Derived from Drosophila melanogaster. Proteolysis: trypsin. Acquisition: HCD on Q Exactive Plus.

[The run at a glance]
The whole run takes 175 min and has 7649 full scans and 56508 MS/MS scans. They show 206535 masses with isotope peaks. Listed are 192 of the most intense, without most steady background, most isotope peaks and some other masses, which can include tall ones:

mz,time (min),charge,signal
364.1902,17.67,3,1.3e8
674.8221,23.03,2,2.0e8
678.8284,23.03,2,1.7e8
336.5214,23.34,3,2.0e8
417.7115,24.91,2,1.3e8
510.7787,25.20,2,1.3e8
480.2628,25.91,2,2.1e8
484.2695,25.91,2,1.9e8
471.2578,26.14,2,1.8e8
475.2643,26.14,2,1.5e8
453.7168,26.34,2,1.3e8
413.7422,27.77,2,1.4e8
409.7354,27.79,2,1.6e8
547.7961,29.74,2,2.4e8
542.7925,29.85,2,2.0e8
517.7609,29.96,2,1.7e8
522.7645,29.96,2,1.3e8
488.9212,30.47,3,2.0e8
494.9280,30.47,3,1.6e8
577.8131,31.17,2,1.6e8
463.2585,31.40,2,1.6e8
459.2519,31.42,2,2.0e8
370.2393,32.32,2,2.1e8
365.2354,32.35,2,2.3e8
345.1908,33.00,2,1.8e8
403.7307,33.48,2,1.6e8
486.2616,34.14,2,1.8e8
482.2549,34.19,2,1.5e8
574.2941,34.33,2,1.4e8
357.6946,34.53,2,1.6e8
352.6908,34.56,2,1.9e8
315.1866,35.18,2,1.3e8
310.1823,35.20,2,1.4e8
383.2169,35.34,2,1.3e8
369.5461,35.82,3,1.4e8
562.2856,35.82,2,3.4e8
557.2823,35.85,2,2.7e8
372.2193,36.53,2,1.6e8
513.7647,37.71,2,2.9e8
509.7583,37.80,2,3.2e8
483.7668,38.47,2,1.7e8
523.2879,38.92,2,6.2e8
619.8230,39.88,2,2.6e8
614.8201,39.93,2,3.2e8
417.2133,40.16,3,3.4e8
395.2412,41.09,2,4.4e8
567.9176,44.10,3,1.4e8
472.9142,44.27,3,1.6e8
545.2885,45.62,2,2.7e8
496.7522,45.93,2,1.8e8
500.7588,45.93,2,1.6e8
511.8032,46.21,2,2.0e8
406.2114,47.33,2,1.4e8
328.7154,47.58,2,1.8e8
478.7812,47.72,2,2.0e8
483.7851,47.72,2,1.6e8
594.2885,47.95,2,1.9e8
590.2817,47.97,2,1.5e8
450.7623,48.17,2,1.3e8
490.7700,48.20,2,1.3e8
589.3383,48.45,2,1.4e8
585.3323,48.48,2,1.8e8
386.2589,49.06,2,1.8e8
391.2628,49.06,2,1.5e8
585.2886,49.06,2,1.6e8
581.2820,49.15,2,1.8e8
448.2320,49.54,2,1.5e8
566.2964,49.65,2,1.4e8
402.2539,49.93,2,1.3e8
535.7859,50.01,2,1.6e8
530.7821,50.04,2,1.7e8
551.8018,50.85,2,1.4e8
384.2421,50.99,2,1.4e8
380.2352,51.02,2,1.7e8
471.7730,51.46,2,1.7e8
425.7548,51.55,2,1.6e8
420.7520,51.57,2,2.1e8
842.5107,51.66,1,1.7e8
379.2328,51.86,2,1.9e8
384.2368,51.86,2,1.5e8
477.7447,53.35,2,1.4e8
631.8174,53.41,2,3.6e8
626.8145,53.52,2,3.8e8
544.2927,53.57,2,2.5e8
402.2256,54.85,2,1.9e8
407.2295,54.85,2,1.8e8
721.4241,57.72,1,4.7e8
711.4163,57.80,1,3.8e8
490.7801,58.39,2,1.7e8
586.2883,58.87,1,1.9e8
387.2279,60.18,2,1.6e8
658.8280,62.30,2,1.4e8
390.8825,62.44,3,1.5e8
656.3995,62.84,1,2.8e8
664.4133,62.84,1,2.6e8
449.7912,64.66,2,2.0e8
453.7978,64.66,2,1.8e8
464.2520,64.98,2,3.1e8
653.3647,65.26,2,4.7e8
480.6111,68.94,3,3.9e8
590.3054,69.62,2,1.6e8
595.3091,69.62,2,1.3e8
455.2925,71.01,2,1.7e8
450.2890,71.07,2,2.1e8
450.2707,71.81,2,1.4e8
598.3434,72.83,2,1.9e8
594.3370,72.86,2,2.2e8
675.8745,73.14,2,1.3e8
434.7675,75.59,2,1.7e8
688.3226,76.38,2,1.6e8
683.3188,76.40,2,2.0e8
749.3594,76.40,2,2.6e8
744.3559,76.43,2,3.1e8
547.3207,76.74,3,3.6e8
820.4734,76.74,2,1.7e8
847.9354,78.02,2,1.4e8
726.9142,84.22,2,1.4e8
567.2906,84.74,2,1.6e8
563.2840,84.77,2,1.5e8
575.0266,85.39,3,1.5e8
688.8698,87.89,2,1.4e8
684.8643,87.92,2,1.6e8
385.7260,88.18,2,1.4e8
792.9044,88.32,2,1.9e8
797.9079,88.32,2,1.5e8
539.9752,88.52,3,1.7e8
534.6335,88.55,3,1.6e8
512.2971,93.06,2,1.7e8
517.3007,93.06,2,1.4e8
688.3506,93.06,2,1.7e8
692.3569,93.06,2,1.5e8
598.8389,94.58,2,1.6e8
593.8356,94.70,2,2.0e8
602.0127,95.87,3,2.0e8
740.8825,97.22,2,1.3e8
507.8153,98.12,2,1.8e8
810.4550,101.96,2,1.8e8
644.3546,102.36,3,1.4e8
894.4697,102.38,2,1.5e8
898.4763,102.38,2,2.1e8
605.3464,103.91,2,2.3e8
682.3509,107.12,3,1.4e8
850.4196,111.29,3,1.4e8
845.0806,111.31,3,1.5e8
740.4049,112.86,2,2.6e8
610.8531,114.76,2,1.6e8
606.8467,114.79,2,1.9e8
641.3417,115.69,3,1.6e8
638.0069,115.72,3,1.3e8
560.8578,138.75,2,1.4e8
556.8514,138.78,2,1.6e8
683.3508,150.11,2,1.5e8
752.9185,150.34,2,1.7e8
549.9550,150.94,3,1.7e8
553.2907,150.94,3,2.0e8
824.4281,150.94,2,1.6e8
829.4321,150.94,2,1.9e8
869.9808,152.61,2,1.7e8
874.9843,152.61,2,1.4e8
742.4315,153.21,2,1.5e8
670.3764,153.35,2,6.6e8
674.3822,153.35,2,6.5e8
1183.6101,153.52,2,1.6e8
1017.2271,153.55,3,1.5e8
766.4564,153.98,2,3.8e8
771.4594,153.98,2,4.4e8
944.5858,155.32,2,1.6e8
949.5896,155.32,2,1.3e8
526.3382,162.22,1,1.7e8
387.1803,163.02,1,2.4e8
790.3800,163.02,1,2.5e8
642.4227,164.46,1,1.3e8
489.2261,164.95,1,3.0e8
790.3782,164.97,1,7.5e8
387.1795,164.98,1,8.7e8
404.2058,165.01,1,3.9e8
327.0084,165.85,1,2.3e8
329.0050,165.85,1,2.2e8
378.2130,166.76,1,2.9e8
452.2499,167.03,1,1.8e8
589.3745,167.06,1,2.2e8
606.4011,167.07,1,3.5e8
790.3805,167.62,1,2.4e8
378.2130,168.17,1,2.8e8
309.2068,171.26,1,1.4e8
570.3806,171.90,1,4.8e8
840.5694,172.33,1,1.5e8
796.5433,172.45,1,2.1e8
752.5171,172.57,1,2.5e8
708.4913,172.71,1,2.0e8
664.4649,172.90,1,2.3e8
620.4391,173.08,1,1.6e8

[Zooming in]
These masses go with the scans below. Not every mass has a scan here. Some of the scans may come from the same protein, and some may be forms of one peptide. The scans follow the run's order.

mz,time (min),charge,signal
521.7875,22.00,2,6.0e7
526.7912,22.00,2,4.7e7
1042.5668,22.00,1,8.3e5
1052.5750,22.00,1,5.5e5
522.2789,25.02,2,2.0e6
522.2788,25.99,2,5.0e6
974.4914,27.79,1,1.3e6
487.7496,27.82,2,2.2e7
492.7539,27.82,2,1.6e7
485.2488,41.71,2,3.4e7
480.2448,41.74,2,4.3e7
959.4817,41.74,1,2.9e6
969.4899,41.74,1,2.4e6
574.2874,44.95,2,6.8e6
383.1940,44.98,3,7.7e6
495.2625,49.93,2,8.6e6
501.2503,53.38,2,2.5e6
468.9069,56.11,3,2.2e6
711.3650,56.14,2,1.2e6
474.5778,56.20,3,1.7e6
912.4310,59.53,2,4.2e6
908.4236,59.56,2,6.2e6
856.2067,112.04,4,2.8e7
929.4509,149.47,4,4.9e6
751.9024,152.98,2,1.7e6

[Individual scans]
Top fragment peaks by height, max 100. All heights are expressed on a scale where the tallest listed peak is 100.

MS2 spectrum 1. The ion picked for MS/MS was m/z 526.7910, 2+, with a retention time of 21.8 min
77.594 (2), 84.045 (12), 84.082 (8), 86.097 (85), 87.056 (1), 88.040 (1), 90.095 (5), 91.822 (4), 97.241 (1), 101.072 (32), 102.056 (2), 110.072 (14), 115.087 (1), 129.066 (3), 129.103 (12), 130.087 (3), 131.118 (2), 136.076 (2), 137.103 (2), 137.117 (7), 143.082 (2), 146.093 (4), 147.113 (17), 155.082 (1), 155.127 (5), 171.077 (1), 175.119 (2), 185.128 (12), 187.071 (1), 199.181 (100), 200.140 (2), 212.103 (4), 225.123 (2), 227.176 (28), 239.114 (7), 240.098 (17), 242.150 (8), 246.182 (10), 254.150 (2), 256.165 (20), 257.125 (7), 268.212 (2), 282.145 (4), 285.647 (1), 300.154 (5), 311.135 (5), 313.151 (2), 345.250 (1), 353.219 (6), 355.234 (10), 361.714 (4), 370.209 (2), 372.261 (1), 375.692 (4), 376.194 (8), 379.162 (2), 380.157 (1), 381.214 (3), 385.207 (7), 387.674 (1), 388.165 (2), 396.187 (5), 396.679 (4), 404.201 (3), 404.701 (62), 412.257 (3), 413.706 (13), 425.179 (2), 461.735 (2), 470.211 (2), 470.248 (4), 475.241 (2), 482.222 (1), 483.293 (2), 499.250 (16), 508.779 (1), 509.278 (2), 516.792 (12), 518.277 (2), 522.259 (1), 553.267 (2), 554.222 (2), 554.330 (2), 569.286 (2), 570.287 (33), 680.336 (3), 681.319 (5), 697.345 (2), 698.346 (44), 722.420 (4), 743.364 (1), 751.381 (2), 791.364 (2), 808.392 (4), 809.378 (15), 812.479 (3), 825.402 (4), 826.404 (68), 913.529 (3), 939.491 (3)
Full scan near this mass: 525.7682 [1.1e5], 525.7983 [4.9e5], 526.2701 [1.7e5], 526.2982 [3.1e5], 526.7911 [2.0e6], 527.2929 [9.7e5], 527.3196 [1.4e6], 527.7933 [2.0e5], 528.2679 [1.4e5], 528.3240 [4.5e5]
ID: LIQQANEAR[Label:13C(6)15N(4)]
Probability: 99%
Other contenders: nothing close
Protein: Glucosidase 2 subunit beta (GCS2beta, Q9VJD1)
Marked peaks: 84.045: immonium E-H2O, 86.097: immonium L/I, 87.056: immonium N, 101.072: immonium Q, 102.056: immonium E, 185.128: y1, 199.181: a2, 227.176: b2, 242.150: internal-IQ, 256.165: y2, 257.125: internal-QQ, 285.647: y5^2, 355.234: b3, 370.209: internal-IQQ, 385.207: y3, 404.701: y7-H2O^2, 413.706: y7^2, 461.735: y8-NH3^2, 470.248: y8^2, 482.222: y4-NH3, 483.293: b4, 499.250: y4, 518.277: p-NH3^2, 554.330: b5, 570.287: y5, 680.336: y6-H2O, 681.319: y6-NH3, 698.346: y6, 808.392: y7-H2O, 809.378: y7-NH3, 826.404: y7, 939.491: y8

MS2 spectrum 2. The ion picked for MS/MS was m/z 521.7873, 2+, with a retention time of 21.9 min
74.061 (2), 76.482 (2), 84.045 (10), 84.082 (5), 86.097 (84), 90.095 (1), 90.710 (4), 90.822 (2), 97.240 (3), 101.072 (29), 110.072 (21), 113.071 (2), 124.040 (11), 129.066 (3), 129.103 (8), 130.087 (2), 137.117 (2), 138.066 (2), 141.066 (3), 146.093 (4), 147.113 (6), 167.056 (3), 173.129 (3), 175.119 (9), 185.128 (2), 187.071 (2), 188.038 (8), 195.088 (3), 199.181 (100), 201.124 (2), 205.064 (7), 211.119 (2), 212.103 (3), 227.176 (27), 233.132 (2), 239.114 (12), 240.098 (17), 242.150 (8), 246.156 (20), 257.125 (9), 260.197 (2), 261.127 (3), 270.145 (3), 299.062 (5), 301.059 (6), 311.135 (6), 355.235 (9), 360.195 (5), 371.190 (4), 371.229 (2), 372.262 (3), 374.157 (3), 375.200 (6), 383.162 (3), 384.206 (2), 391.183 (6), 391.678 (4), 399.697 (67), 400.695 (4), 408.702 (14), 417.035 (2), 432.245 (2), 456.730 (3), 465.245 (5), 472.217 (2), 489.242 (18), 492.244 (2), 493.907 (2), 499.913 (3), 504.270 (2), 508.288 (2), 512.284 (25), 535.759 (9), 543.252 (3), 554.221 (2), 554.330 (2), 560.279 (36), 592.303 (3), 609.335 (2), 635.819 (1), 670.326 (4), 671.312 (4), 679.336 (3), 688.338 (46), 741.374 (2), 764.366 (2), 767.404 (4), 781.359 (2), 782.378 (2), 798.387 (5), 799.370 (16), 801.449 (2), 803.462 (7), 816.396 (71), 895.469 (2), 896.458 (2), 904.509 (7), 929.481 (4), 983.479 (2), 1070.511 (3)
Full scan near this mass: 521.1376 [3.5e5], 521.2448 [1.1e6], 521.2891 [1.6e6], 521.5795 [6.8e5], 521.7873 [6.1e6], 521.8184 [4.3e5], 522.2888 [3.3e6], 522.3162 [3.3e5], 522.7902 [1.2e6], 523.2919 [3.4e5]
Against scan 1, the neutral mass is about 10.01 Da lighter. Recurring here: that scan's b2, b3 and b5. Moved by the same mass: scan 1's y1 to 175.119, y2 to 246.156, y3 to 375.200, y4 to 489.242, y5 to 560.279.
ID: LIQQANEAR
Probability: 99%
Other contenders: nothing close
Protein: Glucosidase 2 subunit beta (GCS2beta, Q9VJD1)
Marked peaks: 84.045: immonium E-H2O, 86.097: immonium L/I, 101.072: immonium Q, 175.119: y1, 199.181: a2, 227.176: b2, 242.150: internal-IQ, 246.156: y2, 257.125: internal-QQ, 355.235: b3, 375.200: y3, 399.697: y7-H2O^2, 408.702: y7^2, 456.730: y8-NH3^2, 465.245: y8^2, 472.217: y4-NH3, 489.242: y4, 543.252: y5-NH3, 554.330: b5, 560.279: y5, 670.326: y6-H2O, 671.312: y6-NH3, 688.338: y6, 798.387: y7-H2O, 799.370: y7-NH3, 816.396: y7, 929.481: y8

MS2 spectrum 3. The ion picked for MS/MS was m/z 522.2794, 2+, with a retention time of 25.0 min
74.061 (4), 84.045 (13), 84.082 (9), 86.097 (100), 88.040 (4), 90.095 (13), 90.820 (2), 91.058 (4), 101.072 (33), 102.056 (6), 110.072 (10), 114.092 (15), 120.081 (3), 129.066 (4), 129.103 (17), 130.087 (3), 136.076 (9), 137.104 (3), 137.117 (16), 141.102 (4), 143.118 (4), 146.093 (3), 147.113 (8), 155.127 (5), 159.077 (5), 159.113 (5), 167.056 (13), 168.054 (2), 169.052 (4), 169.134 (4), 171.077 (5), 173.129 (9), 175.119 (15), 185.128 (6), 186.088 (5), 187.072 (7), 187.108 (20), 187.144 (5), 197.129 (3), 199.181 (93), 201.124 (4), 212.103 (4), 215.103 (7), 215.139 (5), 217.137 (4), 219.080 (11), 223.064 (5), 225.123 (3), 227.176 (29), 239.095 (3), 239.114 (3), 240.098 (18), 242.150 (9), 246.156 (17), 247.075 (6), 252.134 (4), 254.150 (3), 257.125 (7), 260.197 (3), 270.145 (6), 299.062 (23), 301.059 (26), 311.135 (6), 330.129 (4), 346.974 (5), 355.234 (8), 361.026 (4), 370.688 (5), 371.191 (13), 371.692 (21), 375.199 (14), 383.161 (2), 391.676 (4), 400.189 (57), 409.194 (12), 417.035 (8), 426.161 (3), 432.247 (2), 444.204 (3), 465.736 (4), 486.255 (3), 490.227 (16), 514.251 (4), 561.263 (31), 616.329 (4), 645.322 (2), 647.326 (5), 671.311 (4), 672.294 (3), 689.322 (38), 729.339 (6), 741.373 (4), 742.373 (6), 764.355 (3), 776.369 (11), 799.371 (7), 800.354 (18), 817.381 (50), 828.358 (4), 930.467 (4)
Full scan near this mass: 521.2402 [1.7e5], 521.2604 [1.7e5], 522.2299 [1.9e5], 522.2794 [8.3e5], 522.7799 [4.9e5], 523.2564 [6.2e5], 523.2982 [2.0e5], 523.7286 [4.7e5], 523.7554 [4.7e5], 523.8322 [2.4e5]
Relative to scan 2, this peptide measures about 0.98 Da heavier. Shared peaks include that scan's b2, b3, y1, y2 and y3. Shifted by that mass, divided by the ion's charge: scan 2's y4 to 490.227, y5 to 561.263, y6 to 689.322, y7 to 817.381, y7^2 to 409.194.
ID: LIQQAN[Deamidated]EAR
Probability: 99%
Other contenders: nothing close
Protein: Glucosidase 2 subunit beta (GCS2beta, Q9VJD1)
Marked peaks: 84.045: immonium E-H2O, 86.097: immonium L/I, 101.072: immonium Q, 102.056: immonium E, 159.077: internal-AN[Deamidated]-CO, 175.119: y1, 187.072: internal-AN[Deamidated], 199.181: a2, 227.176: b2, 242.150: internal-IQ, 246.156: y2, 257.125: internal-QQ, 355.234: b3, 375.199: y3, 400.189: y7-H2O^2, 409.194: y7^2, 465.736: y8^2, 490.227: y4, 561.263: y5, 671.311: y6-H2O, 672.294: y6-NH3, 689.322: y6, 799.371: y7-H2O, 800.354: y7-NH3, 817.381: y7, 930.467: y8

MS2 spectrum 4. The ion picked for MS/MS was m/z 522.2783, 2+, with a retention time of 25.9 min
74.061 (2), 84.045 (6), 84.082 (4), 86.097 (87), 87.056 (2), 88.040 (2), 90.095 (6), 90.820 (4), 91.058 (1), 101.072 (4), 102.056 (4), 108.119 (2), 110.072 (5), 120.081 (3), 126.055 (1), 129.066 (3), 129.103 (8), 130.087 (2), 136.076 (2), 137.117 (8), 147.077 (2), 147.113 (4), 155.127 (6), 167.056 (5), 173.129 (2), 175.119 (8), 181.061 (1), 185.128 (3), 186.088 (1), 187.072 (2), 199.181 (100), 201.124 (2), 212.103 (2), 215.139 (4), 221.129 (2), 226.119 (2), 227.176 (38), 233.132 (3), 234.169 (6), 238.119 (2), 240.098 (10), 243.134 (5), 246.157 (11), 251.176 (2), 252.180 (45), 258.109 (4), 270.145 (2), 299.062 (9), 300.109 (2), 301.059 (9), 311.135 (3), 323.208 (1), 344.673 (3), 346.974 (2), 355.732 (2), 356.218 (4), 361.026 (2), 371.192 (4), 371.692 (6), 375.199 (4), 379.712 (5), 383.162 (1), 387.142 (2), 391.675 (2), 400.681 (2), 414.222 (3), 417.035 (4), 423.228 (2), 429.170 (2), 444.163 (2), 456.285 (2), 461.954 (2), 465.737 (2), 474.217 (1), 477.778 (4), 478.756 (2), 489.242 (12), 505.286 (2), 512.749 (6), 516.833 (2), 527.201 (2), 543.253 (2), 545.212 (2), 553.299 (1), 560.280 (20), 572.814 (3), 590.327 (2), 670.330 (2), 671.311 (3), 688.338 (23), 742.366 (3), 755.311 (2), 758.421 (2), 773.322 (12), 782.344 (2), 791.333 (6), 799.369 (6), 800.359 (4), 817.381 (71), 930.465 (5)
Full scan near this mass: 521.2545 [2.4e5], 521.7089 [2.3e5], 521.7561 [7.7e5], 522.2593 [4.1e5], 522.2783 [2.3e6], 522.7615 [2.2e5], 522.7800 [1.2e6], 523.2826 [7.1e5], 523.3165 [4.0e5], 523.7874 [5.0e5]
Same precursor as scan 3. A modification may sit on another residue here, which would move the fragments between the two sites. The peaks in common include scan 3's b2, y1, y2, y3, y7, y8 and y8^2.
ID: LIQ[Deamidated]QANEAR
Probability: 99%
Other contenders: nothing close
Protein: Glucosidase 2 subunit beta (GCS2beta, Q9VJD1)
Marked peaks: 84.045: immonium E-H2O, 86.097: immonium L/I, 87.056: immonium N, 101.072: immonium Q, 102.056: immonium E, 175.119: y1, 186.088: internal-AN, 199.181: a2, 215.139: internal-IQ[Deamidated]-CO, 227.176: b2, 243.134: internal-IQ[Deamidated], 246.157: y2, 258.109: internal-Q[Deamidated]Q, 344.673: y6^2, 356.218: b3, 371.192: internal-IQ[Deamidated]Q, 375.199: y3, 400.681: y7-NH3^2, 465.737: y8^2, 489.242: y4, 543.253: y5-NH3, 560.280: y5, 670.330: y6-H2O, 671.311: y6-NH3, 688.338: y6, 799.369: y7-H2O, 800.359: y7-NH3, 817.381: y7, 930.465: y8

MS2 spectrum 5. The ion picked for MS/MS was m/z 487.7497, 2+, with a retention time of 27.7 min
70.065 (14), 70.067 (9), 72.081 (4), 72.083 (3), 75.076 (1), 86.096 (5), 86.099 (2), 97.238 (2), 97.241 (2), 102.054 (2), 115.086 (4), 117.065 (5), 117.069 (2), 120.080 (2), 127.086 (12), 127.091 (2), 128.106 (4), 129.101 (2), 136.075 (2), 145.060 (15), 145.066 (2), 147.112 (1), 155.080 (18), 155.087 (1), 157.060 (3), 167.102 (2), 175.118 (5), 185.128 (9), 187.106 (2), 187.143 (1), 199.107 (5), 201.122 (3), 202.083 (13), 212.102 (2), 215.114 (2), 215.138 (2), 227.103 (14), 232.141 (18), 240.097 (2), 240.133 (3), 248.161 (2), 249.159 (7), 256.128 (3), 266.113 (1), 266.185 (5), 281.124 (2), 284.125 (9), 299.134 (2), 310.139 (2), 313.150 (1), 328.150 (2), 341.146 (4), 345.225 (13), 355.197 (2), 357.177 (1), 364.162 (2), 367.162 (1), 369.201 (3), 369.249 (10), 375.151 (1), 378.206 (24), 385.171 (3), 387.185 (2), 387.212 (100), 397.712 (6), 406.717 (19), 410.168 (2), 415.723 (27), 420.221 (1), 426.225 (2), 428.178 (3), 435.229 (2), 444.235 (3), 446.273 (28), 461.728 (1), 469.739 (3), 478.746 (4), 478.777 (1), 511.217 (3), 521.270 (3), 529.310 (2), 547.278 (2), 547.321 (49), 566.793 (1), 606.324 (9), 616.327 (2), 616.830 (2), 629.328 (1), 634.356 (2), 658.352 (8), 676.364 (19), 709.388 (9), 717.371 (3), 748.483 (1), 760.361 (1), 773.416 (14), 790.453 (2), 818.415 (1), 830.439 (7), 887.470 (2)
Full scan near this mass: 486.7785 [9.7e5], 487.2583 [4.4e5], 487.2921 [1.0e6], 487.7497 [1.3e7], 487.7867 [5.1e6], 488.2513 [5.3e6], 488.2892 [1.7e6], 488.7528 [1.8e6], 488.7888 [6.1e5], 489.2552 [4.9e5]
ID: SGGPETTLGR
Probability: 99%
Other contenders: nothing close
Protein: Glucosidase 2 subunit beta (GCS2beta, Q9VJD1)
Marked peaks: 70.065: immonium P, 86.096: immonium L/I, 102.054: immonium E, 117.065: a2, 127.086: internal-GP-CO, 145.060: b2, 155.080: internal-GP, 175.118: y1, 187.143: internal-TL-CO, 199.107: internal-PE-CO, 202.083: b3, 212.102: internal-GGP, 215.114: y2-NH3, 215.138: internal-TL, 227.103: internal-PE, 232.141: y2, 266.113: internal-GPE-H2O, 281.124: b4-H2O, 284.125: internal-GPE, 299.134: b4, 310.139: internal-PET-H2O, 328.150: internal-PET, 341.146: internal-GGPE, 345.225: y3, 378.206: y7-H2O^2, 385.171: internal-GPET, 387.212: y7^2, 406.717: y8-H2O^2, 410.168: b5-H2O, 415.723: y8^2, 428.178: b5, 435.229: y9-H2O^2, 444.235: y9^2, 446.273: y4, 478.746: p-H2O^2, 511.217: b6-H2O, 529.310: y5-H2O, 547.321: y5, 658.352: y6-H2O, 676.364: y6, 773.416: y7, 830.439: y8

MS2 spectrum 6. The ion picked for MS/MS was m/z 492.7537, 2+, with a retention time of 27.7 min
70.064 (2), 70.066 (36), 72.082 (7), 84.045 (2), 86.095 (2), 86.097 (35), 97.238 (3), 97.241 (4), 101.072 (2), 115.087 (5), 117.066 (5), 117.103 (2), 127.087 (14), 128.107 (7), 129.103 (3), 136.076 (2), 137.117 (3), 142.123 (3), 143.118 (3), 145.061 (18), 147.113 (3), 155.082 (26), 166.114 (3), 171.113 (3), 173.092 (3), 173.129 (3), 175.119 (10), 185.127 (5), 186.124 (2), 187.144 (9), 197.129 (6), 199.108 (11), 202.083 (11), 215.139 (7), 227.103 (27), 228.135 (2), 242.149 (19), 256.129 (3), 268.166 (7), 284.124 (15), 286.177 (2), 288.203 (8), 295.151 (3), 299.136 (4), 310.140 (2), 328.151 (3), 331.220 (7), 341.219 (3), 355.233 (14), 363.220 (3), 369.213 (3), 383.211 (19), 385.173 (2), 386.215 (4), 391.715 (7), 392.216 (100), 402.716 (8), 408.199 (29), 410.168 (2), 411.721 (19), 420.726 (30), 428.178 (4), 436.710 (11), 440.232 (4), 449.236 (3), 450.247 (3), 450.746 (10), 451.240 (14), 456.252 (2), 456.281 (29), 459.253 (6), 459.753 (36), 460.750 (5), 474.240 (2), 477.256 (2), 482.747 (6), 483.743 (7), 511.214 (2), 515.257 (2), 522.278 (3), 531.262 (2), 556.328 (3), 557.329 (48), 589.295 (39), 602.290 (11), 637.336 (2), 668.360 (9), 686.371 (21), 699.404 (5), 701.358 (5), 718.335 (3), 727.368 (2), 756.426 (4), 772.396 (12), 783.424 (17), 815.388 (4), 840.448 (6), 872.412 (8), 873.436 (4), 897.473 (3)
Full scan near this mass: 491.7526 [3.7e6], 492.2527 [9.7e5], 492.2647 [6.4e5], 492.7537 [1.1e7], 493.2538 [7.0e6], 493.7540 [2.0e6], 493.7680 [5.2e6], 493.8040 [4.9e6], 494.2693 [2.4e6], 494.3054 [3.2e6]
Relative to scan 5, the neutral mass is about 10.01 Da heavier. Recurring here: that scan's b2, b3, b4 and b5. Moved by the same mass: scan 5's y1 to 185.127, y2 to 242.149, y3 to 355.233, y4 to 456.281, y5 to 557.329.
ID: SGGPETTLGR[Label:13C(6)15N(4)]
Probability: 99%
Other contenders: nothing close
Protein: Glucosidase 2 subunit beta (GCS2beta, Q9VJD1)
Marked peaks: 70.066: immonium P, 84.045: immonium E-H2O, 86.097: immonium L/I, 117.066: a2, 127.087: internal-GP-CO, 143.118: internal-LG-CO, 145.061: b2, 155.082: internal-GP, 171.113: internal-LG, 185.127: y1, 187.144: internal-TL-CO, 197.129: internal-TL-H2O, 199.108: internal-PE-CO, 202.083: b3, 215.139: internal-TL, 227.103: internal-PE, 242.149: y2, 284.124: internal-GPE, 299.136: b4, 310.140: internal-PET-H2O, 328.151: internal-PET, 355.233: y3, 383.211: y7-H2O^2, 385.173: internal-GPET, 392.216: y7^2, 410.168: b5-H2O, 411.721: y8-H2O^2, 420.726: y8^2, 428.178: b5, 440.232: y9-H2O^2, 449.236: y9^2, 456.281: y4, 483.743: p-H2O^2, 511.214: b6-H2O, 557.329: y5, 668.360: y6-H2O, 686.371: y6, 783.424: y7, 840.448: y8, 897.473: y9

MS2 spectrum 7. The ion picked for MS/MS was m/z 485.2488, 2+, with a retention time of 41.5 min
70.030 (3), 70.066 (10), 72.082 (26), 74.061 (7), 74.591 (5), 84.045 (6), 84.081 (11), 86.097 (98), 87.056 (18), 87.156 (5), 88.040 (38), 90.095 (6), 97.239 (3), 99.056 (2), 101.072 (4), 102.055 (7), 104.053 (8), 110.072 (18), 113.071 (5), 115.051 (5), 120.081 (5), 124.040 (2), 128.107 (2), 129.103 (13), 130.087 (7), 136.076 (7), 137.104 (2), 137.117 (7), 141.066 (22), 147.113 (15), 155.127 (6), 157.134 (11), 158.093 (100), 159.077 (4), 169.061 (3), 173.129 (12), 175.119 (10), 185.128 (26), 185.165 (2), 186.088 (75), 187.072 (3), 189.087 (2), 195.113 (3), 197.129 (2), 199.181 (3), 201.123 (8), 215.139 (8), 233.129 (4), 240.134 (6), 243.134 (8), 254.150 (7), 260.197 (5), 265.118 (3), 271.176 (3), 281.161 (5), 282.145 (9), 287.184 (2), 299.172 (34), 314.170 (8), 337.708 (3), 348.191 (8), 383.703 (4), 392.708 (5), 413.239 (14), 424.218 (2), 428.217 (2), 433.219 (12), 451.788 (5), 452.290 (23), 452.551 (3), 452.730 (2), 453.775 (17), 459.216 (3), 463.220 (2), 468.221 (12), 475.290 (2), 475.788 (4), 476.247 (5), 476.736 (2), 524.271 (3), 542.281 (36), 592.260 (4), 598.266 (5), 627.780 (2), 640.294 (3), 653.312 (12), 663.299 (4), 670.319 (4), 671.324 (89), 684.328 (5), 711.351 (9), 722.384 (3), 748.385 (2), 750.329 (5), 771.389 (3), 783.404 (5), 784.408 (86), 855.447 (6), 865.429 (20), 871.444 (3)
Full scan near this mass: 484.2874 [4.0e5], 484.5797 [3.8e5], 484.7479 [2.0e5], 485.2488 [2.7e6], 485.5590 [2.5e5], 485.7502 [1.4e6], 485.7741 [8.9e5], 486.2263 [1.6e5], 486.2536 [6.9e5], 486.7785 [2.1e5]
ID: NALEEVER[Label:13C(6)15N(4)]
Probability: 99%
Other contenders: nothing close
Protein: Glucosidase 2 subunit beta (GCS2beta, Q9VJD1)
Marked peaks: 72.082: immonium V, 84.045: immonium E-H2O, 86.097: immonium L/I, 87.056: a1, 102.055: immonium E, 158.093: a2, 169.061: b2-NH3, 185.128: y1, 186.088: b2, 215.139: internal-LE-CO, 243.134: internal-LE, 271.176: a3, 281.161: b3-H2O, 282.145: b3-NH3, 299.172: b3, 314.170: y2, 383.703: y6-H2O^2, 392.708: y6^2, 413.239: y3, 428.217: b4, 476.247: p-H2O^2, 476.736: p-NH3^2, 524.271: y4-H2O, 542.281: y4, 653.312: y5-H2O, 671.324: y5, 784.408: y6, 855.447: y7

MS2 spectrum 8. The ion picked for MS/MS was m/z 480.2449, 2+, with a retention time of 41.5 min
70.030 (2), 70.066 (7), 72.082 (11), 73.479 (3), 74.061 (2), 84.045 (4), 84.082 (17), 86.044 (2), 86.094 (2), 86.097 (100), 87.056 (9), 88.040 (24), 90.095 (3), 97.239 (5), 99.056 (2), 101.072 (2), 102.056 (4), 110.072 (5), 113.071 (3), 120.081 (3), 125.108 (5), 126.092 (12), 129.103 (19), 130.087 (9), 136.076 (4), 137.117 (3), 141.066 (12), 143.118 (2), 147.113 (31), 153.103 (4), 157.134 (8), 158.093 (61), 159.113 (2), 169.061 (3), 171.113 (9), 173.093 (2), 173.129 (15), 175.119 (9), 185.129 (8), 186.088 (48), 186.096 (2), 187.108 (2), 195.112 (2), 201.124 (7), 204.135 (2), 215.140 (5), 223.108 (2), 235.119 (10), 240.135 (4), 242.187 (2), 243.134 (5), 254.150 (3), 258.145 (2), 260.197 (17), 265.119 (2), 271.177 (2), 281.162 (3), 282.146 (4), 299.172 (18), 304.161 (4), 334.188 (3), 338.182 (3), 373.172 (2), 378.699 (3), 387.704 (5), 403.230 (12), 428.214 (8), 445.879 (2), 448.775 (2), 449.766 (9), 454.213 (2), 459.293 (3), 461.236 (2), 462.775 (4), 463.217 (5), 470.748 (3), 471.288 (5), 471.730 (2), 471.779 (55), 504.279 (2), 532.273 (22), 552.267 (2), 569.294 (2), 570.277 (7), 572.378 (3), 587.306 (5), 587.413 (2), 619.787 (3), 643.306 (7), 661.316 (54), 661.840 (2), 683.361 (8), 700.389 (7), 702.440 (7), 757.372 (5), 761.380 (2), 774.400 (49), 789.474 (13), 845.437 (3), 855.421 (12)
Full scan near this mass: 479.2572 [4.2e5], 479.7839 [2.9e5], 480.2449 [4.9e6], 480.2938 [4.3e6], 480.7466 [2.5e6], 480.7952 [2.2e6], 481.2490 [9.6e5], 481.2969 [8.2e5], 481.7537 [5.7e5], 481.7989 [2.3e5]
Relative to scan 7, this peptide measures about 10.01 Da lighter. The peaks in common include that scan's b2, b3 and b4. Moved by the same mass: scan 7's y1 to 175.119, y2 to 304.161, y3 to 403.230, y4 to 532.273, y5 to 661.316.
ID: NALEEVER
Probability: 99%
Other contenders: nothing close
Protein: Glucosidase 2 subunit beta (GCS2beta, Q9VJD1)
Marked peaks: 72.082: immonium V, 84.045: immonium E-H2O, 86.097: immonium L/I, 87.056: a1, 102.056: immonium E, 157.134: internal-AL-CO, 158.093: a2, 169.061: b2-NH3, 175.119: y1, 185.129: internal-AL, 186.088: b2, 215.140: internal-LE-CO, 243.134: internal-LE, 271.177: a3, 281.162: b3-H2O, 282.146: b3-NH3, 299.172: b3, 304.161: y2, 378.699: y6-H2O^2, 387.704: y6^2, 403.230: y3, 428.214: b4, 471.730: p-NH3^2, 532.273: y4, 643.306: y5-H2O, 661.316: y5, 757.372: y6-NH3, 774.400: y6, 845.437: y7

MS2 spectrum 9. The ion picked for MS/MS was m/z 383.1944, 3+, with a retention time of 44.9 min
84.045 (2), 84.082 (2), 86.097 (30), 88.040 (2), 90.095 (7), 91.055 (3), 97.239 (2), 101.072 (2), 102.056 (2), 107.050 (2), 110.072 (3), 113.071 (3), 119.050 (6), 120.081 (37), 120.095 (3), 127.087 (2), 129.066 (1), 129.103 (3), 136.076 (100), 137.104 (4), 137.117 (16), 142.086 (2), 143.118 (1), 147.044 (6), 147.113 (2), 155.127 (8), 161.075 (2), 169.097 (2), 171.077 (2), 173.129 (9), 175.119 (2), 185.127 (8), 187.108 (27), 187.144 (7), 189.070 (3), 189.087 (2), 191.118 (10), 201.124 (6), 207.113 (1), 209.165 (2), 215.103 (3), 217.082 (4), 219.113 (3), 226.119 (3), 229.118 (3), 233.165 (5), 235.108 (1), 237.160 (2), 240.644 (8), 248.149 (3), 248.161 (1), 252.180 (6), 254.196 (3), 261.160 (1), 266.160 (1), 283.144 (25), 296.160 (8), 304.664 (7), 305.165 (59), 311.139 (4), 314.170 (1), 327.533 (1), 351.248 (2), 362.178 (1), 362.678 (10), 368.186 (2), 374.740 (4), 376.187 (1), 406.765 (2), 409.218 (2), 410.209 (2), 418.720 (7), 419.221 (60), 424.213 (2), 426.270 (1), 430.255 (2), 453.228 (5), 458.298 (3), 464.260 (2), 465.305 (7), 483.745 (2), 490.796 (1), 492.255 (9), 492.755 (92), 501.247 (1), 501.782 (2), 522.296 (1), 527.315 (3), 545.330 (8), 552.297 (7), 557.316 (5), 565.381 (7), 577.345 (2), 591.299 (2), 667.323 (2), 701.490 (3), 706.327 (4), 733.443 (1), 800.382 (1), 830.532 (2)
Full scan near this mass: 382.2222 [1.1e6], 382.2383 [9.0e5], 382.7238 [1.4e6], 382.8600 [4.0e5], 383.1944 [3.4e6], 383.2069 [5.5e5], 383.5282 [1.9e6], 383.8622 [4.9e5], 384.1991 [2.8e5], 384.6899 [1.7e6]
ID: YFLDER[Label:13C(6)15N(4)]ER[Label:13C(6)15N(4)]
Probability: 99%
Other contenders: nothing close
Protein: Glucosidase 2 subunit beta (GCS2beta, Q9VJD1)
Marked peaks: 84.045: immonium E-H2O, 86.097: immonium L/I, 88.040: immonium D, 102.056: immonium E, 120.081: immonium F, 136.076: immonium Y, 185.127: y1, 201.124: internal-LD-CO, 229.118: internal-LD, 233.165: internal-FL-CO, 240.644: y3^2, 261.160: internal-FL, 283.144: a2, 296.160: y2-H2O, 305.165: y4^2, 311.139: b2, 314.170: y2, 362.678: y5^2, 376.187: internal-FLD, 419.221: y6^2, 483.745: y7-H2O^2, 492.755: y7^2

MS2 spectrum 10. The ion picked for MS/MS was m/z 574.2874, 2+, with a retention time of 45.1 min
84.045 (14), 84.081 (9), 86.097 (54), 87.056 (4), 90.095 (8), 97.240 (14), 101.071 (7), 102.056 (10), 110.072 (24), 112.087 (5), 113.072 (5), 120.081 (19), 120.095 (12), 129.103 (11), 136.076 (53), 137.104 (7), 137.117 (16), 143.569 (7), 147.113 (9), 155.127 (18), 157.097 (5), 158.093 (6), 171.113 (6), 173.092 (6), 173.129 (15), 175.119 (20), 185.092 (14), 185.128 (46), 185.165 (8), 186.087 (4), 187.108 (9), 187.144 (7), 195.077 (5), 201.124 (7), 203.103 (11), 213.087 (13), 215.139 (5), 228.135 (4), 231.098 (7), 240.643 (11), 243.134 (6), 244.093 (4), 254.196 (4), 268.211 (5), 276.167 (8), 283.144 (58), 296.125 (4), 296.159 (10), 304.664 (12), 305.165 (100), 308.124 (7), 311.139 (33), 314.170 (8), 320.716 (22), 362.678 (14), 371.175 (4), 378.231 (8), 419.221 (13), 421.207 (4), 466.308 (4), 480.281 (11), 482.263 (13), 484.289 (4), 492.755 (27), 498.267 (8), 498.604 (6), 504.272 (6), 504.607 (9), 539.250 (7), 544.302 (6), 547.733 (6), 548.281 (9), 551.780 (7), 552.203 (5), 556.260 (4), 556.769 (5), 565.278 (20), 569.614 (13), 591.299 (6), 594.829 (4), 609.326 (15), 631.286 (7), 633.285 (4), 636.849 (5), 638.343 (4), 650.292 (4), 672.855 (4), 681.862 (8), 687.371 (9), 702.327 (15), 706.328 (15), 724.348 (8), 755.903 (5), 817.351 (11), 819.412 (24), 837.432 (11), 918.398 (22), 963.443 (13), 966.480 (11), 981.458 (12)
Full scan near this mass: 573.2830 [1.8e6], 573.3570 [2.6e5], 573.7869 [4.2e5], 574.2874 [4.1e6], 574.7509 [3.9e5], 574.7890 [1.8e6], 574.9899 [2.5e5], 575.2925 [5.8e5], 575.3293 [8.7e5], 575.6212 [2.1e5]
The same neutral mass as scan 9, at another charge and at about the same time. The peaks in common include that scan's b2, y1, y2, y4^2, y5^2, y6^2 and y7^2.
ID: YFLDER[Label:13C(6)15N(4)]ER[Label:13C(6)15N(4)]
Probability: 99%
Other contenders: nothing close
Protein: Glucosidase 2 subunit beta (GCS2beta, Q9VJD1)
Marked peaks: 84.045: immonium E-H2O, 86.097: immonium L/I, 102.056: immonium E, 120.081: immonium F, 136.076: immonium Y, 185.128: y1, 283.144: a2, 296.159: y2-H2O, 305.165: y4^2, 311.139: b2, 314.170: y2, 362.678: y5^2, 419.221: y6^2, 480.281: y3, 492.755: y7^2, 539.250: b4, 565.278: p-H2O^2, 609.326: y4, 724.348: y5, 837.432: y6, 963.443: b7

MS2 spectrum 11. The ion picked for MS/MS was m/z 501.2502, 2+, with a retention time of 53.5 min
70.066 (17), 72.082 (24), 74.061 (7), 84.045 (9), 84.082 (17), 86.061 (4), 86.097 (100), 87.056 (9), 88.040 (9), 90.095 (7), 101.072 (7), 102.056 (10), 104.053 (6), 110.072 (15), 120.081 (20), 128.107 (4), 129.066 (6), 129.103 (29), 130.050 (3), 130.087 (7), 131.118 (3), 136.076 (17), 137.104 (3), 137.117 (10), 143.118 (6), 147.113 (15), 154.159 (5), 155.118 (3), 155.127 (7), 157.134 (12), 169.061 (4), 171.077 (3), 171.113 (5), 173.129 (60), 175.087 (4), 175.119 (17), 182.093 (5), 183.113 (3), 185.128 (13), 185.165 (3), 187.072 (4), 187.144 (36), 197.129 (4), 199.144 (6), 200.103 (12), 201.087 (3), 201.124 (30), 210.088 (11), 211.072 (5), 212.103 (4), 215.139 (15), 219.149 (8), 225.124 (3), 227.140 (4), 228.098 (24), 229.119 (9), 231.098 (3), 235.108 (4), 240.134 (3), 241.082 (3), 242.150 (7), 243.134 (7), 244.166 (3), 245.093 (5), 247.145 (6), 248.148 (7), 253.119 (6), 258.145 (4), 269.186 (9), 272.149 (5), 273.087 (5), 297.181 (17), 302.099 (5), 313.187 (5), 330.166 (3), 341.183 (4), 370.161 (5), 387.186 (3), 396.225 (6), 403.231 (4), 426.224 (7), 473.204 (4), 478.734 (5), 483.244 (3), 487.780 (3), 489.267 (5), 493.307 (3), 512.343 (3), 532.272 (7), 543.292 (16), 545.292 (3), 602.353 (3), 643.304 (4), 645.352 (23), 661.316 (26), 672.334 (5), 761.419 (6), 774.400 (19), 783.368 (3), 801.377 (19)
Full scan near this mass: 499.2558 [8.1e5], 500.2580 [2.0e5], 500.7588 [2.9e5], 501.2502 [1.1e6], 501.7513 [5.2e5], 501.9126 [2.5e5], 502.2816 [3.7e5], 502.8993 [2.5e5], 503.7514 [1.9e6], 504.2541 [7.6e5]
Relative to scan 8, the neutral mass is about 42.01 Da heavier. Recurring here: that scan's y1, y3, y4, y5 and y6. Shifted by that mass: that scan's b2 to 228.098, b3 to 341.183.
ID: [Acetyl]-NALEEVER
Probability: 60%
Other contenders: something else (prob. 40%)
Protein: Glucosidase 2 subunit beta (GCS2beta, Q9VJD1), if the peptide is right
Marked peaks: 72.082: immonium V, 84.045: immonium E-H2O, 86.097: immonium L/I, 87.056: immonium N, 102.056: immonium E, 129.066: a1, 175.119: y1, 200.103: a2, 210.088: b2-H2O, 211.072: b2-NH3, 228.098: b2, 313.187: a3, 341.183: b3, 403.231: y3, 532.272: y4, 643.304: y5-H2O, 661.316: y5, 774.400: y6

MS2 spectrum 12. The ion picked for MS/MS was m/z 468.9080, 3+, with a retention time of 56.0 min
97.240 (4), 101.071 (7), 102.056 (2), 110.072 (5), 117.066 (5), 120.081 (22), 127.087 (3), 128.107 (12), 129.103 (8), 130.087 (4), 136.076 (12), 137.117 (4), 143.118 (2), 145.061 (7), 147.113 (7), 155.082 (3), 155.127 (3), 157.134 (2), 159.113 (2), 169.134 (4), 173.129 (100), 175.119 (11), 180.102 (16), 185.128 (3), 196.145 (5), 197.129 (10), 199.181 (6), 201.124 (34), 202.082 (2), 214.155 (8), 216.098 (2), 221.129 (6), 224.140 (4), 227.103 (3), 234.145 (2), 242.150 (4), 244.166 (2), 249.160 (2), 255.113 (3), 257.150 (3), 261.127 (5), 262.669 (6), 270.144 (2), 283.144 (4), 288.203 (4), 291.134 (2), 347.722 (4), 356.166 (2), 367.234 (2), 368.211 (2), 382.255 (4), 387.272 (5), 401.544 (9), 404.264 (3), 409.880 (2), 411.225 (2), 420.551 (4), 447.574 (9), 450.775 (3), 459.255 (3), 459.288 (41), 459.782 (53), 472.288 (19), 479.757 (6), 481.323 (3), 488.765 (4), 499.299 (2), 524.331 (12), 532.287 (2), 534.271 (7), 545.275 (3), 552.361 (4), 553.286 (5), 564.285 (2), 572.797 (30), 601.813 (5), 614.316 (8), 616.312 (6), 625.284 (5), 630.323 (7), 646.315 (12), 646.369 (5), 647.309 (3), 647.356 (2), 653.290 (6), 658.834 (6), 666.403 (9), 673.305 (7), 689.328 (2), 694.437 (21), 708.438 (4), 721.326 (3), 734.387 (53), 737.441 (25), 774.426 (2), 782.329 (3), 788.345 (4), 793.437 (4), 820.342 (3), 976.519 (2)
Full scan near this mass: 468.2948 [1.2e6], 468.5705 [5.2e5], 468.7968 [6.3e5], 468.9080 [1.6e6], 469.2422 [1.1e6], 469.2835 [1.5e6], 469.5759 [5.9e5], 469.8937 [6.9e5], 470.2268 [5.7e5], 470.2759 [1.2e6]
ID: SGGPETTLGRWDK isolated at M+1
Probability: 75%
Other contenders: something else (prob. 25%)
Protein: Glucosidase 2 subunit beta (GCS2beta, Q9VJD1), if the peptide is right
Marked peaks: 102.056: immonium E, 117.066: a2, 129.103: y1-H2O, 130.087: y1-NH3, 145.061: b2, 147.113: y1, 202.082: b3, 216.098: y3-NH3^2, 401.544: y10^3, 420.551: y11^3, 479.757: y8-H2O^2, 488.765: y8^2, 553.286: y9^2, 601.813: y10^2, 630.323: y11^2, 658.834: y12^2, 774.426: y6, 976.519: y8

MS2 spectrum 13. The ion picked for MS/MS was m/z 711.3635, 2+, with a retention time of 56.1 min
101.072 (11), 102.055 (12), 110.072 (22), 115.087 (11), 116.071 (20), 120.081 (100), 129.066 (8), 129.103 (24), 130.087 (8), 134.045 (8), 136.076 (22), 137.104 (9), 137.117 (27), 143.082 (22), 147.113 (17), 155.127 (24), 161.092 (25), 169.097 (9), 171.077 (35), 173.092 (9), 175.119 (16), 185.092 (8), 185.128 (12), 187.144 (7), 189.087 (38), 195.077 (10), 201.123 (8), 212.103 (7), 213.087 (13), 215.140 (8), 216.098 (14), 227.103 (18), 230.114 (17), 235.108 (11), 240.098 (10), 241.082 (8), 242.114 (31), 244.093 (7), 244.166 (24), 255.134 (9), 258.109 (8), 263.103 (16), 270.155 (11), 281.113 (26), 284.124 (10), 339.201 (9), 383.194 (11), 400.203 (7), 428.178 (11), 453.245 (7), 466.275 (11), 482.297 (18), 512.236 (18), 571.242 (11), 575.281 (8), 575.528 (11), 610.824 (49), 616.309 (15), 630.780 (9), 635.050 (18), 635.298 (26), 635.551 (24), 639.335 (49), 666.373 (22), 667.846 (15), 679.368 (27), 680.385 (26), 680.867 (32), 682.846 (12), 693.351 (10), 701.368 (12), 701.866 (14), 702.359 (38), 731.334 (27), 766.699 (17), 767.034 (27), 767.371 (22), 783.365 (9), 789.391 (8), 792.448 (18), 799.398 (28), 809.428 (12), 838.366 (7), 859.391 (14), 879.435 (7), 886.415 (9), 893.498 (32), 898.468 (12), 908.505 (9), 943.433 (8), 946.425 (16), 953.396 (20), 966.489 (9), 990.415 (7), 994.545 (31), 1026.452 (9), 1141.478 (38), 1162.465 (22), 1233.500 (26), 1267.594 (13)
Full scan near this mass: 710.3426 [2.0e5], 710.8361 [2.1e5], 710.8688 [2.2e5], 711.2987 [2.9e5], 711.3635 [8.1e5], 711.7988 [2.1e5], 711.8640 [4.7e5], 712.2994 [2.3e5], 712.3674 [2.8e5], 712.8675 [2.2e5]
Compared with scan 6, this peptide measures about 437.22 Da heavier. Shared peaks include scan 6's b5. Moved by the same mass, divided by the ion's charge: that scan's y2 to 679.368 (y5 here), y3 to 792.448 (y6 here), y4 to 893.498 (y7 here), y5 to 994.545 (y8 here), y7^2 to 610.824 (y10^2 here).
ID: SGGPETTLGR[Label:13C(6)15N(4)]WDK[Label:13C(6)15N(2)]
Probability: 99%
Other contenders: nothing close
Protein: Glucosidase 2 subunit beta (GCS2beta, Q9VJD1)
Marked peaks: 102.055: immonium E, 137.117: y1-H2O, 155.127: y1, 270.155: y2, 428.178: b5, 610.824: y10^2, 639.335: y11^2, 667.846: y12^2, 679.368: y5, 702.359: p-H2O^2, 792.448: y6, 893.498: y7, 966.489: b10, 994.545: y8, 1267.594: b12

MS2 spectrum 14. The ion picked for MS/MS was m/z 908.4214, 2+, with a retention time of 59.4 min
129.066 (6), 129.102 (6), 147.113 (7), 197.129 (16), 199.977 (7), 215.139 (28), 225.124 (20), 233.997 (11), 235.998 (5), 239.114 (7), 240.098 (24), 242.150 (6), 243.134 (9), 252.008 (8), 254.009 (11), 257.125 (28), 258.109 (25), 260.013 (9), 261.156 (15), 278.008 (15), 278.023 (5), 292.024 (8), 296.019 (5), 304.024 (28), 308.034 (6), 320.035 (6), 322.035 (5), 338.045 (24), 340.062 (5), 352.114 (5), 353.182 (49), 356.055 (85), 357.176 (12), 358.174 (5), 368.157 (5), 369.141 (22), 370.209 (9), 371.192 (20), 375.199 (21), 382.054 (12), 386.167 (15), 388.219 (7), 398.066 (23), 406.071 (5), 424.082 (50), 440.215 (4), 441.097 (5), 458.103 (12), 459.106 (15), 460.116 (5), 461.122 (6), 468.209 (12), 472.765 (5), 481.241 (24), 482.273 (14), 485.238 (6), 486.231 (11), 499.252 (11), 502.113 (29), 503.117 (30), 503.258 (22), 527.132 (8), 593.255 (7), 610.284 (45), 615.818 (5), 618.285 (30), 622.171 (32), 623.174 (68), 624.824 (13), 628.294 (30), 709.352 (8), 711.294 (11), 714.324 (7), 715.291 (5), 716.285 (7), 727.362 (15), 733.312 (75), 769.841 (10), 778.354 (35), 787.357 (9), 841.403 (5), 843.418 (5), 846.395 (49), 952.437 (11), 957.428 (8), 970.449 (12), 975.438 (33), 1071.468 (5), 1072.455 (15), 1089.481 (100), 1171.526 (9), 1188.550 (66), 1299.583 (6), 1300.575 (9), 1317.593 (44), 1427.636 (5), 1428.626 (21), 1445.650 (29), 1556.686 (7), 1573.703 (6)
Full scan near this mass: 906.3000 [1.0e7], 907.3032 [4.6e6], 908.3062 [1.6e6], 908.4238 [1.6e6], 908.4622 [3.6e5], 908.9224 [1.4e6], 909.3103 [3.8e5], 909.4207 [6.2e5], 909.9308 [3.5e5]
ID: EIQQEVNEIDDQNNK
Probability: 99%
Other contenders: nothing close
Protein: Glucosidase 2 subunit beta (GCS2beta, Q9VJD1)
Marked peaks: 129.102: y1-H2O, 147.113: y1, 215.139: a2, 225.124: b2-H2O, 240.098: internal-QE-H2O, 242.150: internal-IQ, 243.134: b2, 257.125: internal-QQ, 258.109: internal-QE, 261.156: y2, 353.182: b3-H2O, 357.176: internal-QEV, 358.174: y3-NH3, 368.157: internal-QQE-H2O, 370.209: internal-IQQ, 371.192: b3, 375.199: y3, 386.167: internal-QQE, 481.241: b4-H2O, 485.238: internal-QQEV, 486.231: y4-NH3, 499.252: b4, 503.258: y4, 610.284: b5-H2O, 618.285: y5, 628.294: b5, 709.352: b6-H2O, 714.324: y12-H2O^2, 716.285: y6-NH3, 727.362: b6, 733.312: y6, 778.354: y13-H2O^2, 787.357: y13^2, 841.403: b7, 846.395: y7, 952.437: b8-H2O, 957.428: y8-H2O, 970.449: b8, 975.438: y8, 1071.468: y9-H2O, 1072.455: y9-NH3, 1089.481: y9, 1171.526: y10-NH3, 1188.550: y10, 1299.583: y11-H2O, 1300.575: y11-NH3, 1317.593: y11, 1427.636: y12-H2O, 1428.626: y12-NH3, 1445.650: y12, 1556.686: y13-NH3, 1573.703: y13

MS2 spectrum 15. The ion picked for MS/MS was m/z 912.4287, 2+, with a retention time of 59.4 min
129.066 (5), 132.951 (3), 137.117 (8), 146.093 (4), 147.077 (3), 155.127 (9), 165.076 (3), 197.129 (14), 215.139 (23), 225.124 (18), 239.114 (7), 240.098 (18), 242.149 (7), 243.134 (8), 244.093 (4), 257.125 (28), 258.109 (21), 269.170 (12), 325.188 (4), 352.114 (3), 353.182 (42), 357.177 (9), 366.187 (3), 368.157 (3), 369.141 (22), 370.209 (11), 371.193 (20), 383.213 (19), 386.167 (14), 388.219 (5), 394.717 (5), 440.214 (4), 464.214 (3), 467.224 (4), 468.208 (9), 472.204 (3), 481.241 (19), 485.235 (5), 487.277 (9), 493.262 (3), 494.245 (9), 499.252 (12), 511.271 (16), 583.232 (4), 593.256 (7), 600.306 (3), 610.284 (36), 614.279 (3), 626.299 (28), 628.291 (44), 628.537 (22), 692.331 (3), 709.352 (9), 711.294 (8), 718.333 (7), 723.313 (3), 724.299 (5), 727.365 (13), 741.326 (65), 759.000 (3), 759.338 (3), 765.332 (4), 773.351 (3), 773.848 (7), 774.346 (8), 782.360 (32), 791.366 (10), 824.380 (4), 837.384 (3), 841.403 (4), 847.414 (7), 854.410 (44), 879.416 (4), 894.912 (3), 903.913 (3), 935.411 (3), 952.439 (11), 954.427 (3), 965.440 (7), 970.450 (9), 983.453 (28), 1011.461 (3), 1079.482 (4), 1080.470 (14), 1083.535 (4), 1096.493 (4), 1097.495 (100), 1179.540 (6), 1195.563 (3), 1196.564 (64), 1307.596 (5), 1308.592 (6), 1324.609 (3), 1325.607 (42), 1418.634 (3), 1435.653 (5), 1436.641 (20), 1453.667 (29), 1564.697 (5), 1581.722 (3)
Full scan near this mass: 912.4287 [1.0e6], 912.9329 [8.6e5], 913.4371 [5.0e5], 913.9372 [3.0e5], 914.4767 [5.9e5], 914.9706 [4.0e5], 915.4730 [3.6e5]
Compared with scan 14, this peptide measures about 8.01 Da heavier. The peaks in common include that scan's b2, b3, b4, b5, b6, b7 and b8. Shifted by that mass: scan 14's y1 to 155.127, y2 to 269.170, y3 to 383.213, y4 to 511.271, y5 to 626.299.
ID: EIQQEVNEIDDQNNK[Label:13C(6)15N(2)]
Probability: 99%
Other contenders: nothing close
Protein: Glucosidase 2 subunit beta (GCS2beta, Q9VJD1)
Marked peaks: 137.117: y1-H2O, 155.127: y1, 215.139: a2, 225.124: b2-H2O, 240.098: internal-QE-H2O, 242.149: internal-IQ, 243.134: b2, 244.093: internal-NE, 257.125: internal-QQ, 258.109: internal-QE, 269.170: y2, 353.182: b3-H2O, 357.177: internal-QEV, 366.187: y3-NH3, 368.157: internal-QQE-H2O, 370.209: internal-IQQ, 371.193: b3, 383.213: y3, 386.167: internal-QQE, 472.204: internal-EVNE, 481.241: b4-H2O, 485.235: internal-QQEV, 493.262: y4-H2O, 494.245: y4-NH3, 499.252: b4, 511.271: y4, 610.284: b5-H2O, 626.299: y5, 628.291: b5, 709.352: b6-H2O, 718.333: y12-H2O^2, 723.313: y6-H2O, 724.299: y6-NH3, 727.365: b6, 741.326: y6, 782.360: y13-H2O^2, 791.366: y13^2, 824.380: b7-NH3, 837.384: y7-NH3, 841.403: b7, 854.410: y7, 903.913: p-NH3^2, 952.439: b8-H2O, 965.440: y8-H2O, 970.450: b8, 983.453: y8, 1079.482: y9-H2O, 1080.470: y9-NH3, 1083.535: b9, 1097.495: y9, 1179.540: y10-NH3, 1196.564: y10, 1307.596: y11-H2O, 1308.592: y11-NH3, 1325.607: y11, 1435.653: y12-H2O, 1436.641: y12-NH3, 1453.667: y12, 1564.697: y13-NH3, 1581.722: y13

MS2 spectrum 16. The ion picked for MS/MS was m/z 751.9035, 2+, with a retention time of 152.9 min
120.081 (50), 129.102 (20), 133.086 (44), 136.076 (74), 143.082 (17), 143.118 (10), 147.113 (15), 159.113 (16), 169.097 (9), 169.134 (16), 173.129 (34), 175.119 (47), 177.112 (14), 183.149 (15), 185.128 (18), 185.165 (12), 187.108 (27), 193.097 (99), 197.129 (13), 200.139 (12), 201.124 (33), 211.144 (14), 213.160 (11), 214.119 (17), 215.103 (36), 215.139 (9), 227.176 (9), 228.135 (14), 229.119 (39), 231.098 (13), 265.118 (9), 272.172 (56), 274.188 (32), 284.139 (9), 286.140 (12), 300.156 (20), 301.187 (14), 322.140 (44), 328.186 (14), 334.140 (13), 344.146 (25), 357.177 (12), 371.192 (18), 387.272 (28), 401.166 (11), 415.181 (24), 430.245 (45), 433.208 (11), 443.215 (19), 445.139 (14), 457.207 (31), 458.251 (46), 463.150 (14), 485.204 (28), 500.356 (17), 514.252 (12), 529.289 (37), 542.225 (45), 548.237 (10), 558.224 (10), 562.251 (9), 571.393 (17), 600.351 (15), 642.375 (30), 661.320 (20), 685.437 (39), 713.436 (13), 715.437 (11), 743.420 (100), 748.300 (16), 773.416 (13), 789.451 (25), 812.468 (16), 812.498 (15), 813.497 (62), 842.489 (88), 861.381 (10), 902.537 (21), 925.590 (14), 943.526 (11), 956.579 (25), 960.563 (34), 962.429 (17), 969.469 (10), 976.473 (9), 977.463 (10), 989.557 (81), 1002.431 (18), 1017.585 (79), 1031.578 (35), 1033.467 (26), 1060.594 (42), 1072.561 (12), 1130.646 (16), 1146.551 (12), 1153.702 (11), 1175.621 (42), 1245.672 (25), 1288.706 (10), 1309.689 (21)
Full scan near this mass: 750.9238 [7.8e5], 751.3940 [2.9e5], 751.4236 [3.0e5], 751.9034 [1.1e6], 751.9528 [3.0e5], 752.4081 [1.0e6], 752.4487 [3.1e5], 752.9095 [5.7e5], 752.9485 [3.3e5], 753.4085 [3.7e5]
ID: VDLDAFVTLAWPR
Probability: 99%
Other contenders: nothing close
Protein: Glucosidase 2 subunit beta (GCS2beta, Q9VJD1)
Marked peaks: 120.081: immonium F, 175.119: y1, 187.108: a2, 215.103: b2, 272.172: y2, 300.156: internal-LDA, 328.186: b3, 334.140: internal-DAF, 344.146: internal-DLD, 415.181: internal-DLDA, 433.208: internal-DAFV, 443.215: b4, 458.251: y3, 514.252: b5, 529.289: y4, 642.375: y5, 661.320: b6, 743.420: y6, 842.489: y7, 989.557: y8, 1060.594: y9, 1175.621: y10, 1288.706: y11

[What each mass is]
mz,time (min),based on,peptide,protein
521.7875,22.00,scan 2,LIQQANEAR,GCS2beta
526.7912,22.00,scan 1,LIQQANEAR[Label:13C(6)15N(4)],GCS2beta
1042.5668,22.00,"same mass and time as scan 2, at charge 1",LIQQANEAR,GCS2beta
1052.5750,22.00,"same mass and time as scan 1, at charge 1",LIQQANEAR[Label:13C(6)15N(4)],GCS2beta
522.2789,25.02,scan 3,LIQQAN[Deamidated]EAR,GCS2beta
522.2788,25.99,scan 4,LIQ[Deamidated]QANEAR,GCS2beta
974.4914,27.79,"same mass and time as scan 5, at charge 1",SGGPETTLGR,GCS2beta
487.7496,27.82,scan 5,SGGPETTLGR,GCS2beta
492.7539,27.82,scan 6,SGGPETTLGR[Label:13C(6)15N(4)],GCS2beta
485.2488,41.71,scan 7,NALEEVER[Label:13C(6)15N(4)],GCS2beta
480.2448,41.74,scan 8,NALEEVER,GCS2beta
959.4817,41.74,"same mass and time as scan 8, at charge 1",NALEEVER,GCS2beta
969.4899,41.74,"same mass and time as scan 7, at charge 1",NALEEVER[Label:13C(6)15N(4)],GCS2beta
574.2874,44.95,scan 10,YFLDER[Label:13C(6)15N(4)]ER[Label:13C(6)15N(4)],GCS2beta
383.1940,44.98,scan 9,YFLDER[Label:13C(6)15N(4)]ER[Label:13C(6)15N(4)],GCS2beta
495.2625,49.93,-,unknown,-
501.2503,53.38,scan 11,[Acetyl]-NALEEVER (uncertain),"GCS2beta, if the peptide is right"
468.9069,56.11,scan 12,SGGPETTLGRWDK isolated at M+1 (uncertain),"GCS2beta, if the peptide is right"
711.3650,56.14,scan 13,SGGPETTLGR[Label:13C(6)15N(4)]WDK[Label:13C(6)15N(2)],GCS2beta
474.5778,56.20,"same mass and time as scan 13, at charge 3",SGGPETTLGR[Label:13C(6)15N(4)]WDK[Label:13C(6)15N(2)],GCS2beta
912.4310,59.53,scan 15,EIQQEVNEIDDQNNK[Label:13C(6)15N(2)],GCS2beta
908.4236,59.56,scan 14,EIQQEVNEIDDQNNK,GCS2beta
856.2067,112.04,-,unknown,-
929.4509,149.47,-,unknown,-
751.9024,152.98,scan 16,VDLDAFVTLAWPR,GCS2beta

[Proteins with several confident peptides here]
- Scans 1, 2, 3, 4, 5, 6, 7, 8, 9, 10, 13, 14, 15 and 16: 7 peptides of Glucosidase 2 subunit beta (GCS2beta, Q9VJD1). These scans cover residues 274-294, 387-403, 407-421 and 460-472 of its 548 residues. Scans 11 and 12 may belong here too.